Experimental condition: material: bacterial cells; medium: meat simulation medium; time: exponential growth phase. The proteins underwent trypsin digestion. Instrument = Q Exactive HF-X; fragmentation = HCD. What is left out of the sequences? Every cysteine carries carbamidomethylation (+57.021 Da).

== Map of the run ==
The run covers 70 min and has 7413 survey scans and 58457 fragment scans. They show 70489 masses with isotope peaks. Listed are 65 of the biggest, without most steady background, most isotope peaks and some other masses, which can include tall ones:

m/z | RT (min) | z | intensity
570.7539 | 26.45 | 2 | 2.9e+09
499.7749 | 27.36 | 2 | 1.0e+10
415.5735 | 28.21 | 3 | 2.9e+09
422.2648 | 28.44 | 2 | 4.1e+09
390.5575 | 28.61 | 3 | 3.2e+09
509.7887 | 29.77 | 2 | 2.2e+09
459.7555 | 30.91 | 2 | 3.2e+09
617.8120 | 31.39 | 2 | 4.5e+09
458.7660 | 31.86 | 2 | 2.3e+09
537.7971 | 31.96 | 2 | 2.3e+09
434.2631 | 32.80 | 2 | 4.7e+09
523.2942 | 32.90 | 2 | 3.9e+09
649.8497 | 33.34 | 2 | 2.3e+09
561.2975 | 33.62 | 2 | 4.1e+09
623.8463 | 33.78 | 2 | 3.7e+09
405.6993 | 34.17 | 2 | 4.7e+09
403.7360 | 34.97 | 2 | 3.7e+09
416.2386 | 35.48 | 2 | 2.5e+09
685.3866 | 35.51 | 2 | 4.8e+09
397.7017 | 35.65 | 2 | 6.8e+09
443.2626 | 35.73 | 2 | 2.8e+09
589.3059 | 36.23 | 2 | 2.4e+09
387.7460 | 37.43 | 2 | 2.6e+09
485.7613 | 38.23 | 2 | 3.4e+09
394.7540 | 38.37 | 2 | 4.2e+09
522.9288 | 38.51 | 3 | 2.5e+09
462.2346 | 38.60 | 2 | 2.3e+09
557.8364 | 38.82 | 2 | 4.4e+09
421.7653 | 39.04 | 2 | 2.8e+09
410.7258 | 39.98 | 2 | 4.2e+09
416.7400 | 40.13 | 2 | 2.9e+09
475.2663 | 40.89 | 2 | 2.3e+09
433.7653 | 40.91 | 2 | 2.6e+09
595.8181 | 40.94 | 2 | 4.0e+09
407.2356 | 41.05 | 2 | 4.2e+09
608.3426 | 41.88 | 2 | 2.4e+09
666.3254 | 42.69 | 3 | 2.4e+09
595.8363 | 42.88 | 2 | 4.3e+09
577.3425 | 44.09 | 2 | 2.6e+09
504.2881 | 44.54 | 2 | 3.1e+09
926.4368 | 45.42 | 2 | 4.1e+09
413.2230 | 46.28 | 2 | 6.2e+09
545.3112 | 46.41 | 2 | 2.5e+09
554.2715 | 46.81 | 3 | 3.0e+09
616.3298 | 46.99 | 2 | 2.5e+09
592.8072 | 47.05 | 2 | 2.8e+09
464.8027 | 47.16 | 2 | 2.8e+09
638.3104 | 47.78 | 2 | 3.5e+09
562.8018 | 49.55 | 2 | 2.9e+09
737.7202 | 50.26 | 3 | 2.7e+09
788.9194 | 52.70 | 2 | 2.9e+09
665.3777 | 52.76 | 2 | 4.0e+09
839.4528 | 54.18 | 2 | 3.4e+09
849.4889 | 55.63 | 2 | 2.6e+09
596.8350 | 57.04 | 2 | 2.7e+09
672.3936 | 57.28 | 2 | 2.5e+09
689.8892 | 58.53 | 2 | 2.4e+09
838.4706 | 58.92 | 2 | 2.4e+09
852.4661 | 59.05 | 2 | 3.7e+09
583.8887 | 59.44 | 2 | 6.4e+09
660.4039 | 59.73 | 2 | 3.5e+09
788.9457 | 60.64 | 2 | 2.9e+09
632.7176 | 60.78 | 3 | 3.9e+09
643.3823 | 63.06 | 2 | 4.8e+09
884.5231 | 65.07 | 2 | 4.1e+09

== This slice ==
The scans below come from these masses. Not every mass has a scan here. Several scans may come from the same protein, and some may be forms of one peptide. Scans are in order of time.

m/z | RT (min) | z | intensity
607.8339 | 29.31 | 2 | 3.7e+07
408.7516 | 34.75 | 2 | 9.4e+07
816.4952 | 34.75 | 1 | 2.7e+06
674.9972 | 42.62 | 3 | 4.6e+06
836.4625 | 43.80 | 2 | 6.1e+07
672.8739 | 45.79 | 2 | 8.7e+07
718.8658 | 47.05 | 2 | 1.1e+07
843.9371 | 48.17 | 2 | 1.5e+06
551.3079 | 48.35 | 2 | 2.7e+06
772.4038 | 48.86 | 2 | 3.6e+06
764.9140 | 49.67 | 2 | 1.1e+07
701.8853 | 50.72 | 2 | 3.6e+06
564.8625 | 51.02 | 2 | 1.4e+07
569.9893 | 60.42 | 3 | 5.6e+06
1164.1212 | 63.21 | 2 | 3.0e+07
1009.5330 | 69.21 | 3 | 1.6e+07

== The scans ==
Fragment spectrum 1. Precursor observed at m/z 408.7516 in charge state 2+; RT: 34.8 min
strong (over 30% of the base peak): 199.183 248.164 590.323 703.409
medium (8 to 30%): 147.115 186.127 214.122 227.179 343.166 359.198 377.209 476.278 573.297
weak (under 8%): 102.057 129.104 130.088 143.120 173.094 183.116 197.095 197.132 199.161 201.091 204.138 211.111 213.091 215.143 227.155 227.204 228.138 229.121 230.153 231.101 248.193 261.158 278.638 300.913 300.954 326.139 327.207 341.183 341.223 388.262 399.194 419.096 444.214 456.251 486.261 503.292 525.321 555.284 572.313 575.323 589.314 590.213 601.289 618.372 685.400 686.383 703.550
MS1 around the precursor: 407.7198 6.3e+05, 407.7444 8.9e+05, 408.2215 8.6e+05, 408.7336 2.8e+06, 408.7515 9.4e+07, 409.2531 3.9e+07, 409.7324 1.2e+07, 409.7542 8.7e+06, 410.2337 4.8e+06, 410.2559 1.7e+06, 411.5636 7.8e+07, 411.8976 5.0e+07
Candidate: LLNVETK (0.95)
Annotation: 102.057 is imm E | 129.104 is y1-H2O | 130.088 is y1-NH3 | 147.115 is y1 | 186.127 is internal NV-CO | 199.183 is a2 | 211.111 is internal VE-H2O | 213.091 is internal ET-H2O | 214.122 is internal NV | 227.179 is b2 | 228.138 is internal LN | 229.121 is internal VE | 230.153 is y2-H2O | 231.101 is internal ET | 248.164 is y2 | 327.207 is internal LNV | 341.223 is b3 | 343.166 is internal NVE | 359.198 is y3-H2O | 377.209 is y3 | 444.214 is internal NVET | 456.251 is internal LNVE | 476.278 is y4 | 572.313 is y5-H2O | 573.297 is y5-NH3 | 590.323 is y5 | 685.400 is y6-H2O | 686.383 is y6-NH3 | 703.409 is y6

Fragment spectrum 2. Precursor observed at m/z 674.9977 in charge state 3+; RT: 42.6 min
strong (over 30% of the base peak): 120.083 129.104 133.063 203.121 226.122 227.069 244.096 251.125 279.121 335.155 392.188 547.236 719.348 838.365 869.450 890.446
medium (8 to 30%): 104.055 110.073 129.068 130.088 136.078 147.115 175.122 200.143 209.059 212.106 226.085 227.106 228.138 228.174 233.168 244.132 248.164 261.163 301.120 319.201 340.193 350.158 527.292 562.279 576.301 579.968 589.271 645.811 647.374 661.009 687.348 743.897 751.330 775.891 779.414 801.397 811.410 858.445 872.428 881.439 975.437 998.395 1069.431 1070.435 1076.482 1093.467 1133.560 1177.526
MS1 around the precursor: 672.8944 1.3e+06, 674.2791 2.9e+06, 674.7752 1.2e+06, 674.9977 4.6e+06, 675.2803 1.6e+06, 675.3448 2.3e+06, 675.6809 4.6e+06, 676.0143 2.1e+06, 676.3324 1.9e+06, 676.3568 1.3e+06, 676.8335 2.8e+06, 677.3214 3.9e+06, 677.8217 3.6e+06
Candidate: DQGTAIFLTTHNM[+15.9949]EEATK (0.99)
Annotation: 104.055 is imm M | 110.073 is imm H | 120.083 is imm F | 129.104 is y1-H2O | 130.088 is y1-NH3 | 147.115 is y1 | 226.085 is b2-H2O | 227.069 is b2-NH3 | 244.096 is b2 | 248.164 is y2 | 301.120 is b3 | 319.201 is y3 | 589.271 is y10++ | 645.811 is y11++ | 687.348 is y12-CH4SO++ | 719.348 is y12++ | 775.891 is y13++ | 779.414 is y14-CH4SO++ | 811.410 is y14++ | 858.445 is y16-CH4SO++ | 881.439 is y16-H2O++ | 890.446 is y16++ | 975.437 is y8 | 1076.482 is y9 | 1177.526 is y10
Probably co-isolated: FMACSGFPDCR, 2+, precursor 674.28. Ions: 175.122 is y1 | 279.121 is b2 | 335.155 is y2 | 350.158 is b3 | 547.236 is y4 | 751.330 is y6 | 838.365 is y7 | 998.395 is y8 | 1069.431 is y9

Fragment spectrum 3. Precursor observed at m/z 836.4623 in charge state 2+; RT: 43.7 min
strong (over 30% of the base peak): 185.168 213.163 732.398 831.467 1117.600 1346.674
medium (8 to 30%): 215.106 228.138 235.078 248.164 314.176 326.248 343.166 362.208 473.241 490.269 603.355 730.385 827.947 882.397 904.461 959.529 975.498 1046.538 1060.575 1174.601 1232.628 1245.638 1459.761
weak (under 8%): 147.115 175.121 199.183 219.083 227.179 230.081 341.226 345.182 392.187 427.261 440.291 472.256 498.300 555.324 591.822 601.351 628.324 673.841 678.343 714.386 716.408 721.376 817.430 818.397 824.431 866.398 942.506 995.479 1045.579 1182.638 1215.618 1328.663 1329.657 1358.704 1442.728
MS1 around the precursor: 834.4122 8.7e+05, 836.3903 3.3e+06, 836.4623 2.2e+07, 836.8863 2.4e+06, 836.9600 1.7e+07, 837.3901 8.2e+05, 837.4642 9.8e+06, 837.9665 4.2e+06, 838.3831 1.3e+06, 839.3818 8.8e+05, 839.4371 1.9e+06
Candidate: VLLNDGTQVELQNTK (0.99)
Annotation: 147.115 is y1 | 185.168 is a2 | 199.183 is internal LL-CO | 213.163 is b2 | 227.179 is internal LL | 228.138 is internal LN | 230.081 is internal ND | 248.164 is y2 | 326.248 is b3 | 341.226 is internal LLN | 343.166 is internal LND | 345.182 is y3-NH3 | 362.208 is y3 | 440.291 is b4 | 472.256 is y4-H2O | 473.241 is y4-NH3 | 490.269 is y4 | 555.324 is b5 | 603.355 is y5 | 673.841 is y12++ | 714.386 is y6-H2O | 721.376 is y13-H2O++ | 730.385 is y13++ | 732.398 is y6 | 824.431 is b8-NH3 | 827.947 is precursor-NH3++ | 831.467 is y7 | 942.506 is y8-NH3 | 959.529 is y8 | 1060.575 is y9 | 1117.600 is y10 | 1232.628 is y11 | 1328.663 is y12-H2O | 1329.657 is y12-NH3 | 1346.674 is y12 | 1442.728 is y13-NH3 | 1459.761 is y13

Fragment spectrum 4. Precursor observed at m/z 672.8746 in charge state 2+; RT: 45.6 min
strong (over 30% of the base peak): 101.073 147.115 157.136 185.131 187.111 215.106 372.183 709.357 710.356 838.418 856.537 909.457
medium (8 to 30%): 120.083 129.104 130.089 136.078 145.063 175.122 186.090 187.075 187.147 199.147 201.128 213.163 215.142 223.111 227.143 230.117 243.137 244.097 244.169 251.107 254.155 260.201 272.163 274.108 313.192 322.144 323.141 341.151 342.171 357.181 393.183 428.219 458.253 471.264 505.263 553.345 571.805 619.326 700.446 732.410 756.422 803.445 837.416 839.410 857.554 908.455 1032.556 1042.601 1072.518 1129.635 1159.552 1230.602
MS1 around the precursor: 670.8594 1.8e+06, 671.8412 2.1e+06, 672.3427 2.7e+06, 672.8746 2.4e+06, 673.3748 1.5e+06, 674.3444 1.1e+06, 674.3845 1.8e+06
Candidate: AIQTQALDM[+15.9949]LPK (0.99)
Annotation: 101.073 is imm Q | 129.104 is y1-H2O | 130.089 is y1-NH3 | 147.115 is y1 | 157.136 is a2 | 185.131 is b2 | 227.143 is y2-NH3 | 244.169 is y2 | 313.192 is b3 | 428.219 is internal QALD | 471.264 is internal IQTQ | 571.805 is y10-H2O++ | 619.326 is y5 | 732.410 is y6 | 803.445 is y7 | 1032.556 is y9
Probably co-isolated: IASYAQGFAQMR, 2+, precursor 671.84. Ions: 175.122 is y1 | 272.163 is b3 | 505.263 is y4 | 709.357 is y6 | 837.416 is y7 | 838.418 is b8 | 908.455 is y8 | 909.457 is b9

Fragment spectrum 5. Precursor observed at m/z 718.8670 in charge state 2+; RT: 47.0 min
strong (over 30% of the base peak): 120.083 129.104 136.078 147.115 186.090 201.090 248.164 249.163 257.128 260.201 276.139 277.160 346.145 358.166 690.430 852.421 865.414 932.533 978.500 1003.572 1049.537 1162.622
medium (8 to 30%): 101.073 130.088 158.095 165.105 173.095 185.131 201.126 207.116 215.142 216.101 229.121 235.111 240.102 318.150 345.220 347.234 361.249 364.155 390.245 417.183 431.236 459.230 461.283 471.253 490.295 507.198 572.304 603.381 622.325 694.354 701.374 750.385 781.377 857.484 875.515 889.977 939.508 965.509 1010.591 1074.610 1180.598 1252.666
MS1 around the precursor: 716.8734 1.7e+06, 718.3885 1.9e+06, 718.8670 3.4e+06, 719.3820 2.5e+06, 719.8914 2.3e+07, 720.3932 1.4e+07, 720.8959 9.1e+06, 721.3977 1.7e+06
Candidate: NAASQIASGDFDIK (0.99)
Annotation: 101.073 is imm Q | 120.083 is imm F | 129.104 is y1-H2O | 130.088 is y1-NH3 | 147.115 is y1 | 158.095 is a2 | 186.090 is b2 | 216.101 is internal ASG | 240.102 is b3-NH3 | 257.128 is b3 | 260.201 is y2 | 694.354 is y6 | 781.377 is y7 | 852.421 is y8 | 965.509 is y9 | 1180.598 is y11
Probably co-isolated: EAYAAGGQPFVSLK, 2+, precursor 719.38. Ions: 201.090 is b2 | 347.234 is y3 | 364.155 is b3 | 690.430 is y6 | 875.515 is y8 | 932.533 is y9 | 1003.572 is y10 | 1074.610 is y11

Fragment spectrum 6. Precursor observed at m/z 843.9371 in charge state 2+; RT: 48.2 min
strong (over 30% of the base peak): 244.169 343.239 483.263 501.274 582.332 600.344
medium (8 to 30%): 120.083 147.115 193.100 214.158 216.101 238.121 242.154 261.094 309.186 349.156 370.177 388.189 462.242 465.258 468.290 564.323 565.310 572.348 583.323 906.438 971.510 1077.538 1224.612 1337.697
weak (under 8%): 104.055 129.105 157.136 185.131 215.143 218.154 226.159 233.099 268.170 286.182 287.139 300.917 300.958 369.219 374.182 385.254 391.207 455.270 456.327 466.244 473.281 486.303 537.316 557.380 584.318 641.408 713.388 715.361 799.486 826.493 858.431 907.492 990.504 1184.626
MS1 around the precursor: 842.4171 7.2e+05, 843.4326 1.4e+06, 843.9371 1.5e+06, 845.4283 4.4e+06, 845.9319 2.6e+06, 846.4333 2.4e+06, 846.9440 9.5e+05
Candidate: MELQNVLEM[+15.9949]NHIAK isolated at M+1 (0.95)
Annotation: 104.055 is imm M | 129.105 is y1-H2O | 147.115 is y1 | 218.154 is y2 | 233.099 is a2 | 261.094 is b2 | 374.182 is b3 | 565.310 is y5-NH3 | 713.388 is y12++ | 715.361 is b6 | 858.431 is y7 | 971.510 is y8 | 1184.626 is y10

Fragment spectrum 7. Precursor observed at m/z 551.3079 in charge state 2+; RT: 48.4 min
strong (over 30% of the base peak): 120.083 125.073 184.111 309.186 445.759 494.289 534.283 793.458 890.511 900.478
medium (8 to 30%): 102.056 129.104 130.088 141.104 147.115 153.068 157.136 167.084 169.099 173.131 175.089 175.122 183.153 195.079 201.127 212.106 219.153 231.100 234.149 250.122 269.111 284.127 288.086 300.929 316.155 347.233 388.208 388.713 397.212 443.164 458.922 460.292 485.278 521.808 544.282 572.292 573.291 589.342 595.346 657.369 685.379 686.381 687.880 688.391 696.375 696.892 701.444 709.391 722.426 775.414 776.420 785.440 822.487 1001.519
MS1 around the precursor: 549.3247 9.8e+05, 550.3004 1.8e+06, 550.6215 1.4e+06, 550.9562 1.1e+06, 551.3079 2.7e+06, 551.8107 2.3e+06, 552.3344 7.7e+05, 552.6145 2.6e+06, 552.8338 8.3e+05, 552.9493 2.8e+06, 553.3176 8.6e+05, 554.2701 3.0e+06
Candidate: NPPADIFLSK (0.99)
Annotation: 120.083 is imm F | 129.104 is y1-H2O | 130.088 is y1-NH3 | 147.115 is y1 | 184.111 is a2 | 195.079 is b2-NH3 | 212.106 is b2 | 234.149 is y2 | 284.127 is internal PAD | 347.233 is y3 | 397.212 is internal PADI | 445.759 is y8++ | 485.278 is y9-H2O++ | 494.289 is y9++ | 544.282 is internal PADIF | 657.369 is internal PADIFL | 722.426 is y6 | 793.458 is y7 | 890.511 is y8

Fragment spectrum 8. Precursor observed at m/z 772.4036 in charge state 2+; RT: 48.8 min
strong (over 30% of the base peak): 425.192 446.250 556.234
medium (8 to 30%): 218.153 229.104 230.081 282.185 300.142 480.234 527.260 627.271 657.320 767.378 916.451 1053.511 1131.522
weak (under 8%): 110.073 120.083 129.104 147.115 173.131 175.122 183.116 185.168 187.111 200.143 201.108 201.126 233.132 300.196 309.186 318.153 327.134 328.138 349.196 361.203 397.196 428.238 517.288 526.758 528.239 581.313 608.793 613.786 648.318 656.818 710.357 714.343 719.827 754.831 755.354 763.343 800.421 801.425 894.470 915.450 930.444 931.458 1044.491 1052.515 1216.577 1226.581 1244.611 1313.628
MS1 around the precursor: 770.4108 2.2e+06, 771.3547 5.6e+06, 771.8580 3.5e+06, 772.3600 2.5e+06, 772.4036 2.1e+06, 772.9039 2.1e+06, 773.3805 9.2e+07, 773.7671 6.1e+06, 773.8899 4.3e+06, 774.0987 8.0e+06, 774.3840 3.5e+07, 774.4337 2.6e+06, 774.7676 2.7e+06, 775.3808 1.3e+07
Candidate: ISVLSNYGEGTTFR (0.99)
Annotation: 120.083 is imm F | 173.131 is a2 | 175.122 is y1 | 183.116 is b2-H2O | 201.126 is b2 | 282.185 is b3-H2O | 300.196 is b3 | 581.313 is y5 | 710.357 is y6 | 767.378 is y7 | 930.444 is y8 | 1044.491 is y9 | 1131.522 is y10 | 1244.611 is y11
Probably co-isolated: DNPYHDYYIWR, 2+, precursor 771.36. Ions: 230.081 is b2 | 327.134 is b3 | 361.203 is y2 | 800.421 is y5 | 915.450 is y6 | 1052.515 is y7

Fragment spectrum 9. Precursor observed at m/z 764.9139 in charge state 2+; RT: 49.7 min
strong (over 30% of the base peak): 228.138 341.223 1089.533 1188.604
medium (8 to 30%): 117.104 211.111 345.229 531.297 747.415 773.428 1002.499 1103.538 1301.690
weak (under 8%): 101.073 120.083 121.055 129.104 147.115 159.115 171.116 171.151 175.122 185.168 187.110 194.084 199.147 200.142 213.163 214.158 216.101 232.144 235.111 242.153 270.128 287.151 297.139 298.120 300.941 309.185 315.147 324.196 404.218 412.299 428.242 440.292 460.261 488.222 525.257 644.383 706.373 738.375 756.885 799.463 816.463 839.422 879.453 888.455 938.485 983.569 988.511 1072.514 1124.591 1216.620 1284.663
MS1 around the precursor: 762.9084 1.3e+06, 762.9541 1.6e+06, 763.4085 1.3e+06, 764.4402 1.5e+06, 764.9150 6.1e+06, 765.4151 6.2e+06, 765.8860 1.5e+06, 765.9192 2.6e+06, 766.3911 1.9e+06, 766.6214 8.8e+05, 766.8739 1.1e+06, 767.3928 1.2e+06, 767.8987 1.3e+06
Candidate: VQIVSNDEIADLGR (0.99)
Annotation: 101.073 is imm Q | 159.115 is internal VS-CO | 171.116 is internal LG | 175.122 is y1 | 185.168 is internal IV-CO | 187.110 is internal VS | 200.142 is a2 | 211.111 is b2-NH3 | 213.163 is internal IV | 214.158 is internal QI-CO | 228.138 is b2 | 232.144 is y2 | 242.153 is internal QI | 324.196 is b3-NH3 | 341.223 is b3 | 345.229 is y3 | 412.299 is a4 | 440.292 is b4 | 460.261 is y4 | 531.297 is y5 | 644.383 is y6 | 706.373 is y13-H2O++ | 773.428 is y7 | 888.455 is y8 | 1002.499 is y9 | 1072.514 is y10-NH3 | 1089.533 is y10 | 1188.604 is y11 | 1284.663 is y12-NH3 | 1301.690 is y12

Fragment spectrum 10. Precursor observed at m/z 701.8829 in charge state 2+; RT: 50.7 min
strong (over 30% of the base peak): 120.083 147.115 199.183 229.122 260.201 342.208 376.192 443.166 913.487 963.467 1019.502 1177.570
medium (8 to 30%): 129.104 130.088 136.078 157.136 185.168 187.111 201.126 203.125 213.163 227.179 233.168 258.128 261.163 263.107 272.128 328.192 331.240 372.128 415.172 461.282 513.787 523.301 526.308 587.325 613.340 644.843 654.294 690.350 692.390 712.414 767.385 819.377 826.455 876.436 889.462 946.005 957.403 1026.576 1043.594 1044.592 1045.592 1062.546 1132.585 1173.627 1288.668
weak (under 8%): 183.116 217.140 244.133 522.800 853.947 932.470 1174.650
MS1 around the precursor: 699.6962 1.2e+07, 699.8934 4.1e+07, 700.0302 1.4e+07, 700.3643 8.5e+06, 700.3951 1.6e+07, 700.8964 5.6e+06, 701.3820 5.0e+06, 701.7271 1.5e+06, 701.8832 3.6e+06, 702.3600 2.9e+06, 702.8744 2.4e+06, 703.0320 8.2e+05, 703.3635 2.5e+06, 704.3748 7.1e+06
Candidate: IDFISNVSHELK isolated at M+1 (0.99)
Annotation: 120.083 is imm F | 129.104 is y1-H2O | 130.088 is y1-NH3 | 147.115 is y1 | 187.111 is internal VS | 201.126 is a2 | 229.122 is b2 | 233.168 is internal FI-CO | 260.201 is y2 | 261.163 is internal FI | 263.107 is internal DF | 376.192 is b3 | 513.787 is y9++ | 526.308 is y4 | 587.325 is y10++ | 613.340 is y5 | 644.843 is y11++ | 690.350 is b6 | 712.414 is y6 | 826.455 is y7 | 913.487 is y8 | 1026.576 is y9 | 1288.668 is y11

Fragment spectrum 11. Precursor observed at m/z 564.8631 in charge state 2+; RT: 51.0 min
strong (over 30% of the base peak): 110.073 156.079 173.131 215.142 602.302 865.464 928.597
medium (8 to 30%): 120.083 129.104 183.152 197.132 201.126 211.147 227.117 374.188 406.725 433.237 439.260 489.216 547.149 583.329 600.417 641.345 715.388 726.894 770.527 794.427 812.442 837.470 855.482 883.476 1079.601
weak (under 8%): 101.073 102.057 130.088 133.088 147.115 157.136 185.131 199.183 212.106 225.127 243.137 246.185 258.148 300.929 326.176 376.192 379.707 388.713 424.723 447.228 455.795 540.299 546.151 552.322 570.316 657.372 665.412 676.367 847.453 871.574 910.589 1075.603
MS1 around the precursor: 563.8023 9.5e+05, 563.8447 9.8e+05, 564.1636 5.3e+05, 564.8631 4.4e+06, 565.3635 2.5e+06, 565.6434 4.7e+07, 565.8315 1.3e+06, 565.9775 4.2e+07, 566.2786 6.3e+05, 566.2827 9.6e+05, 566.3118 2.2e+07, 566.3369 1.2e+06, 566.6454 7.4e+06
Candidate: TVGTGIGLAIVK (0.99)
Annotation: 129.104 is y1-H2O | 130.088 is y1-NH3 | 147.115 is y1 | 173.131 is a2 | 201.126 is b2 | 246.185 is y2 | 258.148 is b3 | 455.795 is y10-H2O++ | 600.417 is y6 | 770.527 is y8 | 871.574 is y9 | 910.589 is y10-H2O | 928.597 is y10

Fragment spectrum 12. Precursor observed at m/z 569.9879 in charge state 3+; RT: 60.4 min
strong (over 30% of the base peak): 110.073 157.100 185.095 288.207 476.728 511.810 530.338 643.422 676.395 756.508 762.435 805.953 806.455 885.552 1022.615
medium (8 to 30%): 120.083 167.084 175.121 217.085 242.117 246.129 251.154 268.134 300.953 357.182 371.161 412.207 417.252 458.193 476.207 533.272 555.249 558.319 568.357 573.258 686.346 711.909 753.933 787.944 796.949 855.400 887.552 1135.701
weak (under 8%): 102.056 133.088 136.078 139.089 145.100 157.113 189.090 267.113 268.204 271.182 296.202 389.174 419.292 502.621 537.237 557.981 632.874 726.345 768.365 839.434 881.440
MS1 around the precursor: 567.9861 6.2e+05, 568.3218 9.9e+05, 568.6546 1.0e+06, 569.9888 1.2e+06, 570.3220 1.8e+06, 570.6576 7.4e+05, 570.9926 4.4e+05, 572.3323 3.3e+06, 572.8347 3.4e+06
Candidate: PSTASEIHELLLELR (0.99)
Annotation: 102.056 is imm E | 110.073 is imm H | 157.100 is a2 | 157.113 is y1-H2O | 167.084 is b2-H2O | 175.121 is y1 | 185.095 is b2 | 189.090 is internal ST | 217.085 is internal SE | 251.154 is internal IH | 267.113 is internal HE | 268.134 is b3-H2O | 271.182 is y2-NH3 | 288.207 is y2 | 357.182 is b4 | 389.174 is internal TASE | 412.207 is b8++ | 417.252 is y3 | 476.728 is b9++ | 511.810 is y8++ | 530.338 is y4 | 533.272 is b10++ | 555.249 is b6-H2O | 568.357 is y9++ | 573.258 is b6 | 632.874 is y10++ | 643.422 is y5 | 676.395 is y11++ | 686.346 is b7 | 711.909 is y12++ | 756.508 is y6 | 762.435 is y13++ | 796.949 is y14-H2O++ | 805.953 is y14++ | 806.455 is y14++ M+1 | 885.552 is y7 | 1022.615 is y8 | 1135.701 is y9

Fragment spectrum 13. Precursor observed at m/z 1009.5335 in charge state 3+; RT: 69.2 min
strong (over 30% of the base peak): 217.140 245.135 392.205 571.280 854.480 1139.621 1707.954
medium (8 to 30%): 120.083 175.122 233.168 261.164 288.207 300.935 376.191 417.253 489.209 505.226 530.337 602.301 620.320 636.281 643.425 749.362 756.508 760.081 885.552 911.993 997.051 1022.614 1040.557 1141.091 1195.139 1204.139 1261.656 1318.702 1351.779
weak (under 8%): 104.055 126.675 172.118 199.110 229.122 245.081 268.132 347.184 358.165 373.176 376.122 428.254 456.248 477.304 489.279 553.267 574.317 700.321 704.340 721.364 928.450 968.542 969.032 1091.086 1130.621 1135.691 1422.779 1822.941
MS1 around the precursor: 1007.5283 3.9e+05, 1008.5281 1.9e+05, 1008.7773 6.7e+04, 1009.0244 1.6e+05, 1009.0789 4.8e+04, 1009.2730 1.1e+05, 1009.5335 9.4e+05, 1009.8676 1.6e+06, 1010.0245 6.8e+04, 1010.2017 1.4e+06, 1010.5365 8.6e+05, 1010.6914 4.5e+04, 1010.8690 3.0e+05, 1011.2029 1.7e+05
Relative to scan 12, this peptide measures about 1318.64 Da heavier. The peaks in common include that scan's y2, y3, y4, y5, y6, y7, y8 and y9.
Candidate: MLFLDEPTSGLDPSTASEIHELLLELR (0.99)
Annotation: 104.055 is imm M | 120.083 is imm F | 175.122 is y1 | 199.110 is internal PT | 217.140 is a2 | 229.122 is internal LD | 233.168 is internal LF-CO | 245.081 is internal DE | 245.135 is b2 | 261.164 is internal LF | 288.207 is y2 | 358.165 is internal LDE | 373.176 is internal SGLD | 376.191 is internal FLD | 392.205 is b3 | 417.253 is y3 | 489.279 is internal LFLD | 530.337 is y4 | 571.280 is internal PTSGLD | 620.320 is b5 | 643.425 is y5 | 749.362 is b6 | 756.508 is y6 | 854.480 is y15++ | 885.552 is y7 | 911.993 is y16++ | 968.542 is y17++ | 997.051 is y18++ | 1022.614 is y8 | 1040.557 is y19++ | 1091.086 is y20++ | 1130.621 is y21-H2O++ | 1135.691 is y9 | 1139.621 is y21++ | 1195.139 is y22-H2O++ | 1204.139 is y22++ | 1261.656 is y23++ | 1351.779 is y11 | 1707.954 is y15

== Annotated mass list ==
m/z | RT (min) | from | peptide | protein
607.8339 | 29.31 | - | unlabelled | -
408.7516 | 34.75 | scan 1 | LLNVETK | ABC transporter ATP-binding protein (A0A1D2LPR8)
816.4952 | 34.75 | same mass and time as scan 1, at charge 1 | LLNVETK | ABC transporter ATP-binding protein (A0A1D2LPR8)
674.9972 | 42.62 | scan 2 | DQGTAIFLTTHNM[+15.9949]EEATK | ABC transporter ATP-binding protein (A0A1D2LPR8)
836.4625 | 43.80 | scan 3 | VLLNDGTQVELQNTK | ABC transporter ATP-binding protein (A0A1D2LPR8)
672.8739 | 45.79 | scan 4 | AIQTQALDM[+15.9949]LPK | histidine kinase (A0A1D2KP12)
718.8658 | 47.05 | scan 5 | NAASQIASGDFDIK | histidine kinase (A0A1D2KP12)
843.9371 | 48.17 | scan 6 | MELQNVLEM[+15.9949]NHIAK isolated at M+1 | ABC transporter ATP-binding protein (A0A1D2LPR8)
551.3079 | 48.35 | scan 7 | NPPADIFLSK | histidine kinase (A0A1D2KP12)
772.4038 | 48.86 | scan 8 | ISVLSNYGEGTTFR | histidine kinase (A0A1D2KP12)
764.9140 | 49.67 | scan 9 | VQIVSNDEIADLGR | histidine kinase (A0A1D2KP12)
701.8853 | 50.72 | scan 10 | IDFISNVSHELK isolated at M+1 | histidine kinase (A0A1D2KP12)
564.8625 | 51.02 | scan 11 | TVGTGIGLAIVK | histidine kinase (A0A1D2KP12)
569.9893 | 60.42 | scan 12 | PSTASEIHELLLELR | ABC transporter ATP-binding protein (A0A1D2LPR8)
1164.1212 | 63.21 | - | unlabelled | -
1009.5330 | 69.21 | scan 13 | MLFLDEPTSGLDPSTASEIHELLLELR | ABC transporter ATP-binding protein (A0A1D2LPR8)

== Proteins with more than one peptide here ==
- Scans 1, 2, 3, 6, 12 and 13: 6 peptides of ABC transporter ATP-binding protein (BTBSAS_90116, A0A1D2LPR8). These scans cover residues 1-14, 106-112, 154-198 and 232-246 of its 284 residues.
- Scans 4, 5, 7, 8, 9, 10 and 11: 7 peptides of histidine kinase (CNY62_09750, A0A1D2KP12). These scans cover residues 66-77, 206-233, 280-289, 365-376, 551-562 and 572-585 of its 603 residues.